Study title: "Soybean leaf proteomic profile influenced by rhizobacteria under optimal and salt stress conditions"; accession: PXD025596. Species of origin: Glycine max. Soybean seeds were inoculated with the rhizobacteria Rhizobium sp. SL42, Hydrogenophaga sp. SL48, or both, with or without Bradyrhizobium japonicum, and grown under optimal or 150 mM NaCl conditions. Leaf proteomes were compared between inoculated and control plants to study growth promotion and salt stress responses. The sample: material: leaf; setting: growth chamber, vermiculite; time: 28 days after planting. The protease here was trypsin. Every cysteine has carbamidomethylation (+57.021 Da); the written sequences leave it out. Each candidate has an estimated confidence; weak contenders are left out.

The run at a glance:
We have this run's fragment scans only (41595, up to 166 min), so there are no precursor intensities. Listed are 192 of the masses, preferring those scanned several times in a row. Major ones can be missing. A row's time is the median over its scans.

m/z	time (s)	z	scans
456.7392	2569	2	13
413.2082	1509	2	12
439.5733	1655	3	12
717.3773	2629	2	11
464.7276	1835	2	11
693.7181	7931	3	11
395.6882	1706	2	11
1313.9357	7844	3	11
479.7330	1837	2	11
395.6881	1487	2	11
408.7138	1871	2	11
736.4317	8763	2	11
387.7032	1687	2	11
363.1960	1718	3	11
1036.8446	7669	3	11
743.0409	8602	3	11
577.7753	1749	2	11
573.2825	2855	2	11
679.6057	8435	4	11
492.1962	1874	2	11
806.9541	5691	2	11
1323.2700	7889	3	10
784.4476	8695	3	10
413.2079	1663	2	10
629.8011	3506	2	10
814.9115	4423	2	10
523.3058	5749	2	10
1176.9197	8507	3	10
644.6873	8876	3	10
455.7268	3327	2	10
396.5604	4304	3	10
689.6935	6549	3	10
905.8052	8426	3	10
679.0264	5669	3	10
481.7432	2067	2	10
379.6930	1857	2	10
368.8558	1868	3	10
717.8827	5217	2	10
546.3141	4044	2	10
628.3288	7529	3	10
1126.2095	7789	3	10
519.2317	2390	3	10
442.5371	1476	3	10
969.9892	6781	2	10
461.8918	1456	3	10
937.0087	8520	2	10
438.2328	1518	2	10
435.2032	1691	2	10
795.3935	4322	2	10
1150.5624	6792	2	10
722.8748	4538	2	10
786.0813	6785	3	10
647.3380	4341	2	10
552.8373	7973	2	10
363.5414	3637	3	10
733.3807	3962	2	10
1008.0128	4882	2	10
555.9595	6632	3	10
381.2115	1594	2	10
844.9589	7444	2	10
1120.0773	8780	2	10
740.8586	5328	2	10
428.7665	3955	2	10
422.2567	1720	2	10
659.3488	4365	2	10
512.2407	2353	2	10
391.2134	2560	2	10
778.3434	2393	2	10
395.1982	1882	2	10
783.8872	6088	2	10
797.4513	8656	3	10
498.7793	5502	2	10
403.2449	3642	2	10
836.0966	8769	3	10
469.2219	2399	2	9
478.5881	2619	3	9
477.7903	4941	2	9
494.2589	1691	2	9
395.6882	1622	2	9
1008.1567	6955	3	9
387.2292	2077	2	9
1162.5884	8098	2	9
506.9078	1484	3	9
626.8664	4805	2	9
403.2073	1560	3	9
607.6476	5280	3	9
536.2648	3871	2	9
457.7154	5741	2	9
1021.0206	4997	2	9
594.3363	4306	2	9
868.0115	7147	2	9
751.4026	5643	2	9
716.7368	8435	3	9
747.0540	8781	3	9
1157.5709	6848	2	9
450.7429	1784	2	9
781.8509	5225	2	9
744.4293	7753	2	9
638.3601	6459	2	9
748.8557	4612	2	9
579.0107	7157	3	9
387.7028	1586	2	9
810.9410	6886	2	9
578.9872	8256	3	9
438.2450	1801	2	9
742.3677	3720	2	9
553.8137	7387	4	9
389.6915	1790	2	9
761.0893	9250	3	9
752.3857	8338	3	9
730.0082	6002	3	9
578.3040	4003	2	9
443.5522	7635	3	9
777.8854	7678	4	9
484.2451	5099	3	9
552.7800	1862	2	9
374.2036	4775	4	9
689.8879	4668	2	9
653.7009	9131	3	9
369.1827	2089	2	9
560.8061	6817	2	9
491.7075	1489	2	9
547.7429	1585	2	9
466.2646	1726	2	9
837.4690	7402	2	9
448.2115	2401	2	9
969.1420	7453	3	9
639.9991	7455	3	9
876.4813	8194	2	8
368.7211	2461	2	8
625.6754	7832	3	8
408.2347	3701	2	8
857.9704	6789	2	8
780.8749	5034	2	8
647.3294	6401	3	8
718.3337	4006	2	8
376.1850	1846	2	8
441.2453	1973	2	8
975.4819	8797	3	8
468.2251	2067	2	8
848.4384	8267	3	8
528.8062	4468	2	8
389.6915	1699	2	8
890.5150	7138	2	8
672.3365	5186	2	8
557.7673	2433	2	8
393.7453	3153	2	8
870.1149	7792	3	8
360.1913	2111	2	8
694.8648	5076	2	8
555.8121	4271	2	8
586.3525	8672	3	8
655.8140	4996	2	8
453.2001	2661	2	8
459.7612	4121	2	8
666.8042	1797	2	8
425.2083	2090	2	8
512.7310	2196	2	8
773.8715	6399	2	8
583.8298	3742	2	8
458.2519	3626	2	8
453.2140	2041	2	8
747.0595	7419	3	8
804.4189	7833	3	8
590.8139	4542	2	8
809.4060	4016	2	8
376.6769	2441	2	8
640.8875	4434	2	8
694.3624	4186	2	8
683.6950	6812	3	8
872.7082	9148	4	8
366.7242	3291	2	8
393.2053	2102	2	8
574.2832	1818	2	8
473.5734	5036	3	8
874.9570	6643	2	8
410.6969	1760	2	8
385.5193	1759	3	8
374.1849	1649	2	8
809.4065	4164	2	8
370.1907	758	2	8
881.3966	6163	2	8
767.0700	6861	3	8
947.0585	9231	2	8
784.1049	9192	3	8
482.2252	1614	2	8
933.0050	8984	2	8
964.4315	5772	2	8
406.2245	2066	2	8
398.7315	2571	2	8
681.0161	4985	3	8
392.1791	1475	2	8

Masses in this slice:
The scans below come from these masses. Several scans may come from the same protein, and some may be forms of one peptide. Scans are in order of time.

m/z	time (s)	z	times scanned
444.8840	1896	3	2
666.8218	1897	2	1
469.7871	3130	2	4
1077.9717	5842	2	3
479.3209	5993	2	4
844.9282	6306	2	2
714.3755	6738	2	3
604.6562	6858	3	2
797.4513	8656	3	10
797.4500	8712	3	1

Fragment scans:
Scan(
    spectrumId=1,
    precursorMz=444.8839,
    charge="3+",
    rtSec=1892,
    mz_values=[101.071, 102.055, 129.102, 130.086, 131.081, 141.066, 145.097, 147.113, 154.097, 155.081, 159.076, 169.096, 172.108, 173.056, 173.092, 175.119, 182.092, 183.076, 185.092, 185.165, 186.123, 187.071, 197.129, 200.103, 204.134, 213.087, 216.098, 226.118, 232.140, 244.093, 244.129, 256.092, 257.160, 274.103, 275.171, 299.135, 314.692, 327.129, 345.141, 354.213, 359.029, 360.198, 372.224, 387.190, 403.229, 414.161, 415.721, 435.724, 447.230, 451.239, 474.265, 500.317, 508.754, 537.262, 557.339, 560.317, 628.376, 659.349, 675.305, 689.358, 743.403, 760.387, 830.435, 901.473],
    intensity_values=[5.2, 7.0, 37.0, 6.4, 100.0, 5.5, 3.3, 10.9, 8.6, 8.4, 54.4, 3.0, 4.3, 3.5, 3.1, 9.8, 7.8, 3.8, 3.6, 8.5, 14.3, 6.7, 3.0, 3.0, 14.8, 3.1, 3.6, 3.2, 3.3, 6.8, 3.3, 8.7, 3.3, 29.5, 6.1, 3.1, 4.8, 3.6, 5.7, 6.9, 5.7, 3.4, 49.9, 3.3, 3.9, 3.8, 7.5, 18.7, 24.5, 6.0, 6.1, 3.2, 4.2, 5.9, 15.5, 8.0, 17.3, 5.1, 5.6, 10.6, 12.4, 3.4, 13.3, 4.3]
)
Fragment matches: 147.113: y1 +K, 204.134: y2 +G, 275.171: y3 +A, 372.224: y4 +P, 500.317: y5 +K, 557.339: y6 +G, 628.376: y7 +A, 314.692: y7(2+), 743.403: y8 +D, 830.435: y9 +S, 415.721: y9(2+), 901.473: y10 +A, 451.239: y10(2+), 508.754: y11(2+) +D, 537.262: y12(2+) +G, 159.076: b2 +SA, 129.102: y1-H2O, 130.086: y1-NH3, 186.123: y2-H2O, 257.160: y3-H2O, 354.213: y4-H2O, 141.066: b2-H2O, 299.135: b4-H2O, 414.161: b5-H2O, 131.081: a2, 145.097: internal AT-CO, 155.081: internal AT-H2O, 169.096: internal PA, 173.056: internal GD, 173.092: internal AT, 187.071: internal DA, 226.118: internal PAG, 244.093: internal GDA, 256.092: internal TGD-H2O, 274.103: internal TGD, 345.141: internal ATGD
Sequence: SATGDASDAGKPAGK
Probability: 99%
Lower-ranked matches: -
Source protein: Plastid lipid-associated protein/fibrillin conserved domain-containing protein (LOC100803742, I1J4S3)

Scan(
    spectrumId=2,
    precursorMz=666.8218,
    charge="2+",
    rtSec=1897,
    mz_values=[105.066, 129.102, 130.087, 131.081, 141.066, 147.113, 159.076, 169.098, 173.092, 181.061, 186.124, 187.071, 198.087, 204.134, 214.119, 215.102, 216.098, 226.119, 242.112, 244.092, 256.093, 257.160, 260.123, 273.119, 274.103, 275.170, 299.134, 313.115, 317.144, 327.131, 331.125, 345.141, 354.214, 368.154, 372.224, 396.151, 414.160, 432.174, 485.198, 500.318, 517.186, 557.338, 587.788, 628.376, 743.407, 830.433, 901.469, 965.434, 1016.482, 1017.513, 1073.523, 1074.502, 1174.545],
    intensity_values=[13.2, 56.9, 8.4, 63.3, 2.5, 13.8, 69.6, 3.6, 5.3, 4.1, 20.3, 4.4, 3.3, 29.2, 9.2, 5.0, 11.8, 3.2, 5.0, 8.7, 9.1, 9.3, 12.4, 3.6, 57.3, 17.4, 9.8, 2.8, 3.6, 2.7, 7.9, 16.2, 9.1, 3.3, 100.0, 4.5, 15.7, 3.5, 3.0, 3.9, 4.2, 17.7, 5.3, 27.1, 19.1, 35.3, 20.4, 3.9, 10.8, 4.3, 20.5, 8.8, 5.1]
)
Same neutral mass as scan 1, in a different charge state and at about the same time. The peaks in common include scan 1's y3, y4, y5, y6, y7, y8, y9 and y10.
Fragment matches: 147.113: y1 +K, 204.134: y2 +G, 275.170: y3 +A, 372.224: y4 +P, 500.318: y5 +K, 557.338: y6 +G, 628.376: y7 +A, 743.407: y8 +D, 830.433: y9 +S, 901.469: y10 +A, 1073.523: y12 +GD, 587.788: y13(2+) +T, 159.076: b2 +SA, 260.123: b3 +T, 317.144: b4 +G, 432.174: b5 +D, 129.102: y1-H2O, 130.087: y1-NH3, 186.124: y2-H2O, 257.160: y3-H2O, 354.214: y4-H2O, 141.066: b2-H2O, 242.112: b3-H2O, 299.134: b4-H2O, 414.160: b5-H2O, 485.198: b6-H2O, 131.081: a2, 169.098: internal PA, 173.092: internal AT, 187.071: internal DA, 226.119: internal PAG, 244.092: internal GDA, 256.093: internal TGD-H2O, 274.103: internal TGD, 331.125: internal GDAS, 345.141: internal ATGD
Sequence: SATGDASDAGKPAGK
Probability: 99%
Lower-ranked matches: -
Source protein: Plastid lipid-associated protein/fibrillin conserved domain-containing protein (LOC100803742, I1J4S3)

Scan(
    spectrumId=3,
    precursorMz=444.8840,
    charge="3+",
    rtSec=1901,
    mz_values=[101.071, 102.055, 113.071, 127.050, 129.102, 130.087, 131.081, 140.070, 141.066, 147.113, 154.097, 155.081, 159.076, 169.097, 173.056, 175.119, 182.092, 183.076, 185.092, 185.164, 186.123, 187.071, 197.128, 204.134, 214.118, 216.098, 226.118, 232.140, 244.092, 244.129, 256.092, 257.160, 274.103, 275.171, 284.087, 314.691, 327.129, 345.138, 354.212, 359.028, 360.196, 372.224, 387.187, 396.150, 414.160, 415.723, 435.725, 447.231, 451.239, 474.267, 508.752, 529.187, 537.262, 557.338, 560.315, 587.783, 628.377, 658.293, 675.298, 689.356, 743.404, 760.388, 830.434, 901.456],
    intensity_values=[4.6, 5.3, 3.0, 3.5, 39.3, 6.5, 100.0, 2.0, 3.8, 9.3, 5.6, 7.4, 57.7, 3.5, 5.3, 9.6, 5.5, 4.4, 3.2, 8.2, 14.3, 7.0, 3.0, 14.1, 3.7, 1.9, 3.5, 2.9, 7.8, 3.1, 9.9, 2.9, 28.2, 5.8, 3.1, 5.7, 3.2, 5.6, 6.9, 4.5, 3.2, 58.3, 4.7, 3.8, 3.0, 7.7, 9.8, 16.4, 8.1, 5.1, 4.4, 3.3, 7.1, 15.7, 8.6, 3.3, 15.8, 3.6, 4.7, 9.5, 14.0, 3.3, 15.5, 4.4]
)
The same precursor as scan 1 and at about the same time. The peaks in common include that scan's y7, y7(2+), y8, y9, y9(2+), y10(2+), y11(2+) and y12(2+).
Fragment matches: 147.113: y1 +K, 204.134: y2 +G, 275.171: y3 +A, 372.224: y4 +P, 557.338: y6 +GK, 628.377: y7 +A, 314.691: y7(2+), 743.404: y8 +D, 830.434: y9 +S, 415.723: y9(2+), 451.239: y10(2+) +A, 508.752: y11(2+) +D, 537.262: y12(2+) +G, 587.783: y13(2+) +T, 159.076: b2 +SA, 129.102: y1-H2O, 130.087: y1-NH3, 186.123: y2-H2O, 257.160: y3-H2O, 354.212: y4-H2O, 141.066: b2-H2O, 414.160: b5-H2O, 131.081: a2, 169.097: internal PA, 173.056: internal GD, 187.071: internal DA, 226.118: internal PAG, 244.092: internal GDA, 256.092: internal TGD-H2O, 274.103: internal TGD, 345.138: internal ATGD
Sequence: SATGDASDAGKPAGK
Probability: 99%
Lower-ranked matches: -
Source protein: Plastid lipid-associated protein/fibrillin conserved domain-containing protein (LOC100803742, I1J4S3)

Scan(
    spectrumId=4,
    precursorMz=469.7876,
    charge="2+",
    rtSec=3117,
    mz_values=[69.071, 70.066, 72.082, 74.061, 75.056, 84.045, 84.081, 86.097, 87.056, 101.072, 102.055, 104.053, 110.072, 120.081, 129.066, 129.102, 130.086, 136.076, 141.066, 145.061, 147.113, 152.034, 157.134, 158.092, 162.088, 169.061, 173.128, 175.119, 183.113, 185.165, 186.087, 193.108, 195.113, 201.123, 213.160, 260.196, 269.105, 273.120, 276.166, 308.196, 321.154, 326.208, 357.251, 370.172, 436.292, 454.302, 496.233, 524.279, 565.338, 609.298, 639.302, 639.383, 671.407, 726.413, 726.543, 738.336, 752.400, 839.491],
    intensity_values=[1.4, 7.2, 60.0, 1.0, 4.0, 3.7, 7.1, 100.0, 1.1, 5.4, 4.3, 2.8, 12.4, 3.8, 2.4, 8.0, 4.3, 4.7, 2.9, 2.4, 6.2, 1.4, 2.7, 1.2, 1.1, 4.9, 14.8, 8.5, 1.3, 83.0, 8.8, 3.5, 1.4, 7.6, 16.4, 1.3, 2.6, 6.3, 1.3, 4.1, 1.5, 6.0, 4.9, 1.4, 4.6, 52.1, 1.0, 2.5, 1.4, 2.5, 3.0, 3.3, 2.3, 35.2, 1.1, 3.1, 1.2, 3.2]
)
Fragment matches: 147.113: y1 +K, 260.196: y2 +L, 357.251: y3 +P, 454.302: y4 +P, 639.383: y6 +GQ, 726.413: y7 +S, 839.491: y8 +I, 213.160: b2 +VI, 129.102: y1-H2O, 130.086: y1-NH3, 436.292: y4-H2O, 565.338: y5-NH3, 185.165: a2, 145.061: internal SG, 158.092: internal GQ-CO, 173.128: internal IS-CO, 183.113: internal IS-H2O, 186.087: internal GQ, 195.113: internal PP, 201.123: internal IS, 273.120: internal SGQ, 308.196: internal PPL, 370.172: internal SGQP, 70.066: immonium P, 72.082: immonium V, 84.045: immonium Q-NH3, 84.081: immonium K-NH3, 86.097: immonium L/I, 101.072: immonium Q
Sequence: VISGQPPLK
Probability: 99%
Lower-ranked matches: -
Source protein: Plastid lipid-associated protein/fibrillin conserved domain-containing protein (LOC100803742, I1J4S3)

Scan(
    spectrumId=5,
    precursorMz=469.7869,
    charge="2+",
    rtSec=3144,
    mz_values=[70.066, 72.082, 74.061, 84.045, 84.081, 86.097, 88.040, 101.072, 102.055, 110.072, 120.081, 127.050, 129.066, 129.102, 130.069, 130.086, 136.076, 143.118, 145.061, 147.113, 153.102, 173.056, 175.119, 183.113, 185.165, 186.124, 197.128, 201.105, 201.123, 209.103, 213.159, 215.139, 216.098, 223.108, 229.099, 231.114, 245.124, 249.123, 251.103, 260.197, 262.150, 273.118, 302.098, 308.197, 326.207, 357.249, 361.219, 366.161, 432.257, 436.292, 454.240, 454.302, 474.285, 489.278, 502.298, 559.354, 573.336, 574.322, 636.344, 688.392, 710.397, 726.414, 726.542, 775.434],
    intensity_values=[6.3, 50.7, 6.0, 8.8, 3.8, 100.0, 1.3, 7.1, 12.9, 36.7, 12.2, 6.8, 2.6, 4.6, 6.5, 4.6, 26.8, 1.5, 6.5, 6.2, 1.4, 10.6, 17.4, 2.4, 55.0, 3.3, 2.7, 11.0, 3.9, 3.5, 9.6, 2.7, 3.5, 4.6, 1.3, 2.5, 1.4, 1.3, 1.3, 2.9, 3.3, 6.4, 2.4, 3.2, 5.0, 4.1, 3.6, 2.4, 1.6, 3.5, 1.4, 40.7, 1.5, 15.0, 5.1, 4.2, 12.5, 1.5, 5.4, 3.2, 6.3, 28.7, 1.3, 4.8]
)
The same precursor as scan 4 and at about the same time. Shared peaks include that scan's b2, y1, y2, y3, y4 and y7.
Fragment matches: 147.113: y1 +K, 260.197: y2 +L, 357.249: y3 +P, 454.302: y4 +P, 726.414: y7 +SGQ, 213.159: b2 +VI, 129.102: y1-H2O, 130.086: y1-NH3, 436.292: y4-H2O, 775.434: b8-NH3, 185.165: a2, 127.050: internal SG-H2O, 145.061: internal SG, 183.113: internal IS-H2O, 201.123: internal IS, 273.118: internal SGQ, 308.197: internal PPL, 70.066: immonium P, 72.082: immonium V, 84.045: immonium Q-NH3, 84.081: immonium K-NH3, 86.097: immonium L/I, 101.072: immonium Q
Sequence: VISGQPPLK
Probability: 99%
Lower-ranked matches: -
Source protein: Plastid lipid-associated protein/fibrillin conserved domain-containing protein (LOC100803742, I1J4S3)
Likely co-fragmented peptide: GDEFGAVSR/2 at m/z 469.22, with 173.056: b2, 175.119: y1, 262.150: y2, 302.098: b3, 361.219: y3, 432.257: y4, 489.278: y5, 636.344: y6

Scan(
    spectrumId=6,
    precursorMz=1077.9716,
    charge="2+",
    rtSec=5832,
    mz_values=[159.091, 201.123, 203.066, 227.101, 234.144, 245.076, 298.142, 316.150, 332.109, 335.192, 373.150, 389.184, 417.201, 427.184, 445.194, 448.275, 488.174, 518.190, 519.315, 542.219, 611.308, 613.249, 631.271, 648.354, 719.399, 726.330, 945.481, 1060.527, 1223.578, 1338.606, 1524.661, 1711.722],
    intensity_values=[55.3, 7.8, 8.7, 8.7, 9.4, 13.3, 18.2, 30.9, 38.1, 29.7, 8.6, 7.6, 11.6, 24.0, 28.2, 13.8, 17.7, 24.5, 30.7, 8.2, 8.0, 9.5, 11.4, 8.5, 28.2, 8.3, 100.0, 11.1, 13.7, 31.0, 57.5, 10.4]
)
Fragment matches: 234.144: y2 +SK, 335.192: y3 +T, 448.275: y4 +L, 519.315: y5 +A, 648.354: y6 +E, 719.399: y7 +A, 945.481: y9 +PE, 1060.527: y10 +D, 1223.578: y11 +Y, 1338.606: y12 +D, 1524.661: y14 +GE, 201.123: b2 +IS, 316.150: b3 +D, 445.194: b4 +E, 631.271: b5 +W, 298.142: b3-H2O, 427.184: b4-H2O, 417.201: a4, 203.066: internal SD, 227.101: internal PE, 245.076: internal DE, 332.109: internal SDE, 373.150: internal EWG, 488.174: internal DEWG, 518.190: internal SDEW, 159.091: immonium W
Sequence: ISDEWGEDYDPEAEALTSK
Probability: 99%
Lower-ranked matches: -
Source protein: Plastid lipid-associated protein/fibrillin conserved domain-containing protein (LOC100803742, I1J4S3)

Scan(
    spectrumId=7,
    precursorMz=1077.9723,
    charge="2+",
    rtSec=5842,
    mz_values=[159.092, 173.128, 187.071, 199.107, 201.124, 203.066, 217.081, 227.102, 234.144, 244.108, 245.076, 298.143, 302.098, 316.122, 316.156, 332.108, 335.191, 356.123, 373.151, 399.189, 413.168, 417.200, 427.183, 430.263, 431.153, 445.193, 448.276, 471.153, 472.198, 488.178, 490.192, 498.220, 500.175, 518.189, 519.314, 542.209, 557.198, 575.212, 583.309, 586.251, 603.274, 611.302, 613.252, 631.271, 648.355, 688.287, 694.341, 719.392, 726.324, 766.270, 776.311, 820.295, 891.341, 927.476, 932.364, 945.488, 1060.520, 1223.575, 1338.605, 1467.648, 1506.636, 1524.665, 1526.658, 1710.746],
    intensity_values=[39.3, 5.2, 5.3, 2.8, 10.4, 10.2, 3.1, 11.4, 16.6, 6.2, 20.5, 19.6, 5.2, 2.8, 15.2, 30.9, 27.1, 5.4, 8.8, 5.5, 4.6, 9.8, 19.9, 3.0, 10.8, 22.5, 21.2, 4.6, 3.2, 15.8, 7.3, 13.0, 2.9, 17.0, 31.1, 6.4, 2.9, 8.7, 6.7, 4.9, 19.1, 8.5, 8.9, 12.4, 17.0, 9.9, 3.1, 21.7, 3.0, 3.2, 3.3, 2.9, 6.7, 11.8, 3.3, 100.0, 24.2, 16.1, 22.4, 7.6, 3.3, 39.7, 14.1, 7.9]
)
The same precursor as scan 6 and at about the same time. Shared peaks include scan 6's y5, y6, y7, y9, y10, y11, y12 and y14.
Fragment matches: 234.144: y2 +SK, 335.191: y3 +T, 448.276: y4 +L, 519.314: y5 +A, 648.355: y6 +E, 719.392: y7 +A, 945.488: y9 +PE, 1060.520: y10 +D, 1223.575: y11 +Y, 1338.605: y12 +D, 1467.648: y13 +E, 1524.665: y14 +G, 1710.746: y15 +W, 201.124: b2 +IS, 445.193: b4 +DE, 631.271: b5 +W, 688.287: b6 +G, 932.364: b8 +ED, 430.263: y4-H2O, 927.476: y9-H2O, 298.143: b3-H2O, 427.183: b4-H2O, 173.128: a2, 417.200: a4, 603.274: a5, 187.071: internal GE, 199.107: internal PE-CO, 203.066: internal SD, 217.081: internal DE-CO, 227.102: internal PE, 244.108: internal WG, 245.076: internal DE, 302.098: internal GED, 332.108: internal SDE, 373.151: internal EWG, 413.168: internal DPEA, 431.153: internal DEW, 488.178: internal DEWG, 498.220: internal PEAEA, 518.189: internal SDEW, 611.302: internal PEAEAL, 159.092: immonium W
Sequence: ISDEWGEDYDPEAEALTSK
Probability: 99%
Lower-ranked matches: -
Source protein: Plastid lipid-associated protein/fibrillin conserved domain-containing protein (LOC100803742, I1J4S3)

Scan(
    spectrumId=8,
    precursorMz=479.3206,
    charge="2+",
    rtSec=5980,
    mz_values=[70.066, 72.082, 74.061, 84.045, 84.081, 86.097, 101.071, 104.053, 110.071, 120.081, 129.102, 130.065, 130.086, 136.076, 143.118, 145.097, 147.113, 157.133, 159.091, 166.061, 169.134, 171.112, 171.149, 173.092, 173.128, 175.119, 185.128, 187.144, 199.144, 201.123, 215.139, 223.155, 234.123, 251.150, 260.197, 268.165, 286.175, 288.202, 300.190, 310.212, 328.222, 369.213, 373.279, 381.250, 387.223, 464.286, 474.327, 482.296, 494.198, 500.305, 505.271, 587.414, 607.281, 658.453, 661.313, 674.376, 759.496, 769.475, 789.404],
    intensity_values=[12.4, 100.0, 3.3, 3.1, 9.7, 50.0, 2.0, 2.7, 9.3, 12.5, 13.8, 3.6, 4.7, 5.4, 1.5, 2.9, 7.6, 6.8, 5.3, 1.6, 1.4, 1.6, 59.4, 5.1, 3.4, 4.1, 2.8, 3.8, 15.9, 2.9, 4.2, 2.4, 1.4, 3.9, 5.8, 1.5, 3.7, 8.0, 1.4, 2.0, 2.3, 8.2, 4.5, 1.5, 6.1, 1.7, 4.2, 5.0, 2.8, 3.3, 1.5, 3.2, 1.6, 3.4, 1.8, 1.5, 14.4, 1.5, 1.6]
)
Fragment matches: 147.113: y1 +K, 260.197: y2 +L, 373.279: y3 +L, 474.327: y4 +T, 587.414: y5 +L, 658.453: y6 +A, 759.496: y7 +T, 199.144: b2 +VV, 300.190: b3 +T, 129.102: y1-H2O, 130.086: y1-NH3, 171.149: a2, 145.097: internal TA-CO, 157.133: internal AL-CO, 173.092: internal TA, 173.128: internal VT-CO, 185.128: internal AL, 187.144: internal LT-CO, 201.123: internal VT, 215.139: internal LT, 268.165: internal TAL-H2O, 286.175: internal TAL, 310.212: internal LTL-H2O, 328.222: internal LTL, 387.223: internal TALT, 72.082: immonium V, 74.061: immonium T, 84.081: immonium K-NH3, 86.097: immonium L/I
Sequence: VVTALTLLK
Probability: 99%
Lower-ranked matches: -
Source protein: Proteasome subunit beta (LOC100808133, I1JJI4)

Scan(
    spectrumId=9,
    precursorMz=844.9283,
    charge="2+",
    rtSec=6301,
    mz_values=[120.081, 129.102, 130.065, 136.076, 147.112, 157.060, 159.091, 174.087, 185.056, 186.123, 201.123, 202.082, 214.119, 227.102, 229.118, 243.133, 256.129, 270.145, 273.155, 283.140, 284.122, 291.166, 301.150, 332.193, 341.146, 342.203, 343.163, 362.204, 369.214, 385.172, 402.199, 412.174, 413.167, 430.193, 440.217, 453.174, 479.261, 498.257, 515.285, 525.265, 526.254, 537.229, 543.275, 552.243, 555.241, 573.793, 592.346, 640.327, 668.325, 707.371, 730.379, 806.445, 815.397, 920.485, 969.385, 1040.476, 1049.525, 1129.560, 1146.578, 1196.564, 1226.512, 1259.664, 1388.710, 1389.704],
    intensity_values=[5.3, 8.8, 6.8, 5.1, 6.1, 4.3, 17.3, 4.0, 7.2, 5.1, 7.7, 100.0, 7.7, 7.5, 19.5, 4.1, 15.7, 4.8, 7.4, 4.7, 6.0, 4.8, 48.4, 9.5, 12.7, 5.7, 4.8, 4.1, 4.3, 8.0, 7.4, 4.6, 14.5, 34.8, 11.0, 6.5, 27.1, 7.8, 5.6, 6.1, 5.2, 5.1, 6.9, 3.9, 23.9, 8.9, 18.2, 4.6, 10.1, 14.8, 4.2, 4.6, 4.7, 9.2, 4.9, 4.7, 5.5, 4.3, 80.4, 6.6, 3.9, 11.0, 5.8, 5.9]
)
Fragment matches: 147.112: y1 +K, 332.193: y3 +GQ, 479.261: y4 +F, 592.346: y5 +I, 707.371: y6 +D, 806.445: y7 +V, 920.485: y8 +N, 1049.525: y9 +E, 525.265: y9(2+), 1146.578: y10 +P, 573.793: y10(2+), 1259.664: y11 +L, 1388.710: y12 +E, 202.082: b2 +SN, 301.150: b3 +V, 430.193: b4 +E, 543.275: b5 +L, 640.327: b6 +P, 129.102: y1-H2O, 1129.560: y10-NH3, 185.056: b2-NH3, 283.140: b3-H2O, 284.122: b3-NH3, 413.167: b4-NH3, 526.254: b5-NH3, 174.087: a2, 273.155: a3, 402.199: a4, 515.285: a5, 186.123: internal NV-CO, 201.123: internal VE-CO, 214.119: internal NV, 227.102: internal PE, 229.118: internal VE, 243.133: internal EL, 341.146: internal PEN, 342.203: internal VEL, 343.163: internal NVE, 440.217: internal PENV, 555.241: internal PENVD, 668.325: internal PENVDI, 120.081: immonium F, 1389.704: y12 M+1
Sequence: SNVELPENVDIFGQK
Probability: 99%
Lower-ranked matches: -
Source protein: Plastid lipid-associated protein/fibrillin conserved domain-containing protein (LOC100803742, I1J4S3)

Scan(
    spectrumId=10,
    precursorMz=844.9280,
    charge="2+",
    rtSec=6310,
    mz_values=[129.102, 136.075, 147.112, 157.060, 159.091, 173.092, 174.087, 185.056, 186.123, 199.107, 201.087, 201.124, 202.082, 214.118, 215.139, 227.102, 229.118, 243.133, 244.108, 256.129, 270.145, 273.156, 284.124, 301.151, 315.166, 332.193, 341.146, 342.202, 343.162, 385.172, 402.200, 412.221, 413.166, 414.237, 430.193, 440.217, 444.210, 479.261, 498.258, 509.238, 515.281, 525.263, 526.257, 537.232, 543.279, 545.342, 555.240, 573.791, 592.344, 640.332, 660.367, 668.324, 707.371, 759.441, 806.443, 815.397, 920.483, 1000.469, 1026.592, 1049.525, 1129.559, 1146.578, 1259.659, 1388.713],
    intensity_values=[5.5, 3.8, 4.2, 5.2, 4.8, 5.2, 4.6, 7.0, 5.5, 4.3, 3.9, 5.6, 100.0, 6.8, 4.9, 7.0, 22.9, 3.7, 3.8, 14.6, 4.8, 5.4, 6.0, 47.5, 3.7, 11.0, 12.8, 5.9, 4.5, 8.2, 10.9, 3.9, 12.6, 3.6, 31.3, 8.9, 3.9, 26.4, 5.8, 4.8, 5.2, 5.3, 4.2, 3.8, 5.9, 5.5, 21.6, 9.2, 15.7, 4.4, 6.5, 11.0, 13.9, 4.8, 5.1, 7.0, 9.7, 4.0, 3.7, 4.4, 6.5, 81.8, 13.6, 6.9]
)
The same precursor as scan 9 and at about the same time. The peaks in common include that scan's y7, y8, y9, y9(2+), y10, y10(2+), y11 and y12.
Fragment matches: 147.112: y1 +K, 332.193: y3 +GQ, 479.261: y4 +F, 592.344: y5 +I, 707.371: y6 +D, 806.443: y7 +V, 920.483: y8 +N, 1049.525: y9 +E, 525.263: y9(2+), 1146.578: y10 +P, 573.791: y10(2+), 1259.659: y11 +L, 1388.713: y12 +E, 202.082: b2 +SN, 301.151: b3 +V, 430.193: b4 +E, 543.279: b5 +L, 640.332: b6 +P, 129.102: y1-H2O, 315.166: y3-NH3, 1129.559: y10-NH3, 185.056: b2-NH3, 284.124: b3-NH3, 413.166: b4-NH3, 174.087: a2, 273.156: a3, 402.200: a4, 515.281: a5, 186.123: internal NV-CO, 199.107: internal PE-CO, 201.124: internal VE-CO, 214.118: internal NV, 215.139: internal EL-CO, 227.102: internal PE, 229.118: internal VE, 243.133: internal EL, 341.146: internal PEN, 342.202: internal VEL, 343.162: internal NVE, 440.217: internal PENV, 555.240: internal PENVD, 668.324: internal PENVDI
Sequence: SNVELPENVDIFGQK
Probability: 99%
Lower-ranked matches: -
Source protein: Plastid lipid-associated protein/fibrillin conserved domain-containing protein (LOC100803742, I1J4S3)

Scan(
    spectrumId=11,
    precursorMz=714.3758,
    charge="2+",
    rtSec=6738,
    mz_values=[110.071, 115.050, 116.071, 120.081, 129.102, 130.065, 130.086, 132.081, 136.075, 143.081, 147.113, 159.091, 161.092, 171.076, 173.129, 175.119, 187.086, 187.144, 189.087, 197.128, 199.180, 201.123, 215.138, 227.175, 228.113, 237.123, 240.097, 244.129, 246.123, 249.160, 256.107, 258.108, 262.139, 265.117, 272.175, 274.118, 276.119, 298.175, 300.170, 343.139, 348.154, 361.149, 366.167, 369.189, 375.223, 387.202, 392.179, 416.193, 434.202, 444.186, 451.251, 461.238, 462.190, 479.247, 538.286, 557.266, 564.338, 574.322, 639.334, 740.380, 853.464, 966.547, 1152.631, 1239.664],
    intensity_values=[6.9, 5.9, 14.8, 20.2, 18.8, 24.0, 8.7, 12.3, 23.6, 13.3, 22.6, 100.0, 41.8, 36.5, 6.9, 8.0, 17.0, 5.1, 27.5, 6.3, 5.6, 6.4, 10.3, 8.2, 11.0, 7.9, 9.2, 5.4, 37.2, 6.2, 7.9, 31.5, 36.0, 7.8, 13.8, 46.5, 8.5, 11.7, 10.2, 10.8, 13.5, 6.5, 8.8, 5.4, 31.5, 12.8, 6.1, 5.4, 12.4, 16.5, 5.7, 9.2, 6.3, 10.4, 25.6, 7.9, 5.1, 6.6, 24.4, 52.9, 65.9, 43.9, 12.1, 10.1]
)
Fragment matches: 147.113: y1 +K, 262.139: y2 +D, 375.223: y3 +L, 538.286: y4 +Y, 639.334: y5 +T, 740.380: y6 +T, 853.464: y7 +L, 966.547: y8 +L, 1152.631: y9 +W, 1239.664: y10 +S, 189.087: b2 +TS, 276.119: b3 +S, 129.102: y1-H2O, 130.086: y1-NH3, 244.129: y2-H2O, 171.076: b2-H2O, 258.108: b3-H2O, 444.186: b4-H2O, 557.266: b5-H2O, 161.092: a2, 187.144: internal LT-CO, 197.128: internal LT-H2O, 199.180: internal LL-CO, 215.138: internal LT, 227.175: internal LL, 237.123: internal TY-CO, 246.123: internal SW-CO, 256.107: internal SW-H2O, 265.117: internal TY, 272.175: internal WL-CO, 274.118: internal SW, 300.170: internal WL, 343.139: internal SSW-H2O, 348.154: internal TTY-H2O, 361.149: internal SSW, 366.167: internal TTY, 369.189: internal SWL-H2O, 387.202: internal SWL, 392.179: internal YLD, 479.247: internal LTTY, 136.075: immonium Y, 159.091: immonium W
Sequence: TSSWLLTTYLDK
Probability: 99%
Lower-ranked matches: -
Source protein: Plastid lipid-associated protein/fibrillin conserved domain-containing protein (LOC100803742, I1J4S3)

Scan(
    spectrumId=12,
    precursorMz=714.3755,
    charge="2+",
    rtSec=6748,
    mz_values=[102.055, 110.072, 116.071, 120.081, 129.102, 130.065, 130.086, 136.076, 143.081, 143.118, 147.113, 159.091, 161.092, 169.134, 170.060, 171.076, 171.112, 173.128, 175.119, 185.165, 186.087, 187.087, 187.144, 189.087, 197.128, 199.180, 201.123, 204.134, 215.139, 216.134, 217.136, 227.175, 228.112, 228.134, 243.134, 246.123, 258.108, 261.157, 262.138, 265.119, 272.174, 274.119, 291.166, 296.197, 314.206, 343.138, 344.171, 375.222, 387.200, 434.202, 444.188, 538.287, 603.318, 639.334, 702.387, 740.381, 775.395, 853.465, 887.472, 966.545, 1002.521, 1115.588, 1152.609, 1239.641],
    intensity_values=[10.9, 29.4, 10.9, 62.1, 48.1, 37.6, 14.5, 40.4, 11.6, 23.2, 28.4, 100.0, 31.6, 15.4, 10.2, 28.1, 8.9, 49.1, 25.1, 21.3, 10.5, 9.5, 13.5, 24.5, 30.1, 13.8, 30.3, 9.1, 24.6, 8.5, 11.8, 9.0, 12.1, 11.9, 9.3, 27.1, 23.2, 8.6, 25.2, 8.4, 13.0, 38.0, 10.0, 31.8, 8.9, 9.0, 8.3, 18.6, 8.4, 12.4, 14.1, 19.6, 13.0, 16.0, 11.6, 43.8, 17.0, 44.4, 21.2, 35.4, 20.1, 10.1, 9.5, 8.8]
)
Same precursor as scan 11 and at about the same time. The peaks in common include that scan's y3, y4, y5, y6, y7, y8, y9 and y10.
Fragment matches: 147.113: y1 +K, 262.138: y2 +D, 375.222: y3 +L, 538.287: y4 +Y, 639.334: y5 +T, 740.381: y6 +T, 853.465: y7 +L, 966.545: y8 +L, 1152.609: y9 +W, 1239.641: y10 +S, 189.087: b2 +TS, 129.102: y1-H2O, 130.086: y1-NH3, 171.076: b2-H2O, 258.108: b3-H2O, 444.188: b4-H2O, 161.092: a2, 387.200: internal SWL, 136.076: immonium Y, 159.091: immonium W
Sequence: TSSWLLTTYLDK
Probability: 99%
Lower-ranked matches: -
Source protein: Plastid lipid-associated protein/fibrillin conserved domain-containing protein (LOC100803742, I1J4S3)

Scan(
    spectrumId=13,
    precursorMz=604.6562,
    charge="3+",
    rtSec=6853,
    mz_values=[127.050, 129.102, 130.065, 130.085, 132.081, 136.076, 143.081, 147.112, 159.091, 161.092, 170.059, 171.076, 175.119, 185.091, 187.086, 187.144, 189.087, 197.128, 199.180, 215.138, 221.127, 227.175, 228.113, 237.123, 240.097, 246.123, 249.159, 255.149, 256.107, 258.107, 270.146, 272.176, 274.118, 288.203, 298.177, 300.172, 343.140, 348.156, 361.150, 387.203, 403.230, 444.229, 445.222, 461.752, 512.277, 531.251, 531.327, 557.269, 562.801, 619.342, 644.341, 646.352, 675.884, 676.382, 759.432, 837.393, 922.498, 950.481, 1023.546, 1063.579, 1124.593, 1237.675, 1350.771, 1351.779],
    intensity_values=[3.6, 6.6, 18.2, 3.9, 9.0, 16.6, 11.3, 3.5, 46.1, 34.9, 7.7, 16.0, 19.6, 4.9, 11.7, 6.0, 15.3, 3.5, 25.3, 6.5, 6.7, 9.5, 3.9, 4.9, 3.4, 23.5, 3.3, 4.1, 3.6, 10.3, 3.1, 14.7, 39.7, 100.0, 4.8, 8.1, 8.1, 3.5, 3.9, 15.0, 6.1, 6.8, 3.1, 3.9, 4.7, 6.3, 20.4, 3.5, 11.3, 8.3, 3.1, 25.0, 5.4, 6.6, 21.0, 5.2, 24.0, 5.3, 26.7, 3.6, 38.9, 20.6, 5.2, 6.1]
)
Compared with scan 11, this peptide measures about 384.21 Da heavier. Recurring here: scan 11's b2. Moved by the same mass: that scan's y1 to 531.327 (y4 here), y2 to 646.352 (y5 here), y3 to 759.432 (y6 here), y4 to 922.498 (y7 here), y5 to 1023.546 (y8 here).
Fragment matches: 175.119: y1 +R, 288.203: y2 +L, 403.230: y3 +D, 531.327: y4 +K, 646.352: y5 +D, 759.432: y6 +L, 922.498: y7 +Y, 461.752: y7(2+), 1023.546: y8 +T, 512.277: y8(2+), 1124.593: y9 +T, 562.801: y9(2+), 1237.675: y10 +L, 619.342: y10(2+), 1350.771: y11 +L, 675.884: y11(2+), 189.087: b2 +TS, 171.076: b2-H2O, 258.107: b3-H2O, 557.269: b5-H2O, 161.092: a2, 187.144: internal LT-CO, 197.128: internal LT-H2O, 199.180: internal LL-CO, 215.138: internal LT, 227.175: internal LL, 246.123: internal SW-CO, 256.107: internal SW-H2O, 272.176: internal WL-CO, 274.118: internal SW, 300.172: internal WL, 343.140: internal SSW-H2O, 361.150: internal SSW, 387.203: internal SWL, 136.076: immonium Y, 159.091: immonium W, 676.382: y11(2+) M+1, 1351.779: y11 M+1
Sequence: TSSWLLTTYLDKDLR
Probability: 99%
Lower-ranked matches: -
Source protein: Plastid lipid-associated protein/fibrillin conserved domain-containing protein (LOC100803742, I1J4S3)

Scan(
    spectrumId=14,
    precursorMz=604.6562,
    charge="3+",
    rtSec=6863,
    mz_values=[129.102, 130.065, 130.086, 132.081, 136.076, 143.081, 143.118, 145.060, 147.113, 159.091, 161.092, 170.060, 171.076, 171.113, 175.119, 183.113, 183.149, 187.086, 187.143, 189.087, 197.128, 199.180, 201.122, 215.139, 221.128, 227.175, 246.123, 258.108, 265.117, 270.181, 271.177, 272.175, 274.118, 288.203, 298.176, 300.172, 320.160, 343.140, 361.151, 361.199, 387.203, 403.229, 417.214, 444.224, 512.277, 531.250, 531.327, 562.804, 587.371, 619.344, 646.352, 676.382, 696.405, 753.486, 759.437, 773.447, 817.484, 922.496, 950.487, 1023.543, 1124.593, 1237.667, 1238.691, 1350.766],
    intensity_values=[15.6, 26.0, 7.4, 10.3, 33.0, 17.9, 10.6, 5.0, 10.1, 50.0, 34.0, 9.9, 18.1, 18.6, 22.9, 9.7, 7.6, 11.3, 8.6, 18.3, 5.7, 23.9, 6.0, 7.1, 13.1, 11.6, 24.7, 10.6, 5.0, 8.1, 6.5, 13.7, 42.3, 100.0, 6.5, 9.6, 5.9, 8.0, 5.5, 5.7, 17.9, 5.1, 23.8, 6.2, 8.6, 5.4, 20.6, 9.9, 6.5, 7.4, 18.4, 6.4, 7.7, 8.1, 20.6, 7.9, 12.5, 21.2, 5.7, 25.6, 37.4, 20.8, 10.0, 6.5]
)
Same precursor as scan 13 and at about the same time. Shared peaks include scan 13's y7, y8, y8(2+), y9, y9(2+), y10, y10(2+) and y11.
Fragment matches: 175.119: y1 +R, 288.203: y2 +L, 403.229: y3 +D, 531.327: y4 +K, 646.352: y5 +D, 759.437: y6 +L, 922.496: y7 +Y, 1023.543: y8 +T, 512.277: y8(2+), 1124.593: y9 +T, 562.804: y9(2+), 1237.667: y10 +L, 619.344: y10(2+), 1350.766: y11 +L, 189.087: b2 +TS, 271.177: y2-NH3, 171.076: b2-H2O, 258.108: b3-H2O, 161.092: a2, 187.143: internal LT-CO, 197.128: internal LT-H2O, 199.180: internal LL-CO, 215.139: internal LT, 227.175: internal LL, 246.123: internal SW-CO, 265.117: internal TY, 272.175: internal WL-CO, 274.118: internal SW, 300.172: internal WL, 343.140: internal SSW-H2O, 361.151: internal SSW, 387.203: internal SWL, 136.076: immonium Y, 159.091: immonium W
Sequence: TSSWLLTTYLDKDLR
Probability: 99%
Lower-ranked matches: -
Source protein: Plastid lipid-associated protein/fibrillin conserved domain-containing protein (LOC100803742, I1J4S3)

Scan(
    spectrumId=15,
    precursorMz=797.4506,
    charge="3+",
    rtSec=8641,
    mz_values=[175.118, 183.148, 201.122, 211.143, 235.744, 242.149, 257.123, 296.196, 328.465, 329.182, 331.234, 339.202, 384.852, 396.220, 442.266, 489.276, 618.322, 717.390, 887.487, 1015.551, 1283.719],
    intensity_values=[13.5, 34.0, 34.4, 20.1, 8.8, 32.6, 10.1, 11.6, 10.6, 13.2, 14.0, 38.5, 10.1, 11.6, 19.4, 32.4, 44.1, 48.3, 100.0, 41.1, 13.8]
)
Fragment matches: 175.118: y1 +R, 489.276: y4 +NIS, 618.322: y5 +E, 717.390: y6 +V, 887.487: y8 +GL, 1015.551: y9 +Q, 201.122: b2 +LS, 442.266: b4 +LQ, 296.196: b3-H2O, 183.148: internal PL-CO, 211.143: internal PL, 242.149: internal LQ, 257.123: internal QQ, 329.182: internal SLQ, 339.202: internal LQP, 396.220: internal GPLQ
Sequence: LSLQPLQQSLGPLQGLVENISR
Probability: 90%
Lower-ranked matches: -
Source protein: Plastid lipid-associated protein/fibrillin conserved domain-containing protein (LOC100803742, I1J4S3)

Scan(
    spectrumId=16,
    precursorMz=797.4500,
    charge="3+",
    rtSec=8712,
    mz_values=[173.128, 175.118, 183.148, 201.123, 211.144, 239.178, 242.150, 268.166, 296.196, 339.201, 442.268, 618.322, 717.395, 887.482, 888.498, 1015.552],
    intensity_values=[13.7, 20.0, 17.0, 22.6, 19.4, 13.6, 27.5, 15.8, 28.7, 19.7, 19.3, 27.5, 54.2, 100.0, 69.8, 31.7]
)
Same precursor as scan 15. The peaks in common include scan 15's b2, b4, y1, y5, y6, y8 and y9.
Fragment matches: 175.118: y1 +R, 618.322: y5, 717.395: y6 +V, 887.482: y8 +GL, 1015.552: y9 +Q, 201.123: b2 +LS, 442.268: b4 +LQ, 296.196: b3-H2O, 173.128: a2, 183.148: internal PL-CO, 211.144: internal PL, 242.150: internal LQ, 268.166: internal LGP, 339.201: internal LQP
Sequence: LSLQPLQQSLGPLQGLVENISR
Probability: 90%
Lower-ranked matches: -
Source protein: Plastid lipid-associated protein/fibrillin conserved domain-containing protein (LOC100803742, I1J4S3)

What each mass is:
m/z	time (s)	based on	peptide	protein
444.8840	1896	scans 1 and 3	SATGDASDAGKPAGK	Plastid lipid-associated protein/fibrillin conserved domain-containing protein (I1J4S3)
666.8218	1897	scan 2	SATGDASDAGKPAGK	Plastid lipid-associated protein/fibrillin conserved domain-containing protein (I1J4S3)
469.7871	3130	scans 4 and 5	VISGQPPLK	Plastid lipid-associated protein/fibrillin conserved domain-containing protein (I1J4S3)
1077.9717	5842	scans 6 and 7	ISDEWGEDYDPEAEALTSK	Plastid lipid-associated protein/fibrillin conserved domain-containing protein (I1J4S3)
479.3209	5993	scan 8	VVTALTLLK	Proteasome subunit beta (I1JJI4)
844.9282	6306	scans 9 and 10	SNVELPENVDIFGQK	Plastid lipid-associated protein/fibrillin conserved domain-containing protein (I1J4S3)
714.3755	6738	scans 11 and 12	TSSWLLTTYLDK	Plastid lipid-associated protein/fibrillin conserved domain-containing protein (I1J4S3)
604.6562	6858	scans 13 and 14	TSSWLLTTYLDKDLR	Plastid lipid-associated protein/fibrillin conserved domain-containing protein (I1J4S3)
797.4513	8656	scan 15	LSLQPLQQSLGPLQGLVENISR	Plastid lipid-associated protein/fibrillin conserved domain-containing protein (I1J4S3)
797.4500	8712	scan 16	LSLQPLQQSLGPLQGLVENISR	Plastid lipid-associated protein/fibrillin conserved domain-containing protein (I1J4S3)

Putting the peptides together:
- Scans 1, 2, 3, 4, 5, 6, 7, 9, 10, 11, 12, 13, 14, 15 and 16: 7 peptides of Plastid lipid-associated protein/fibrillin conserved domain-containing protein (LOC100803742, I1J4S3). These scans cover residues 63-96, 282-327 and 335-349 of its 370 residues.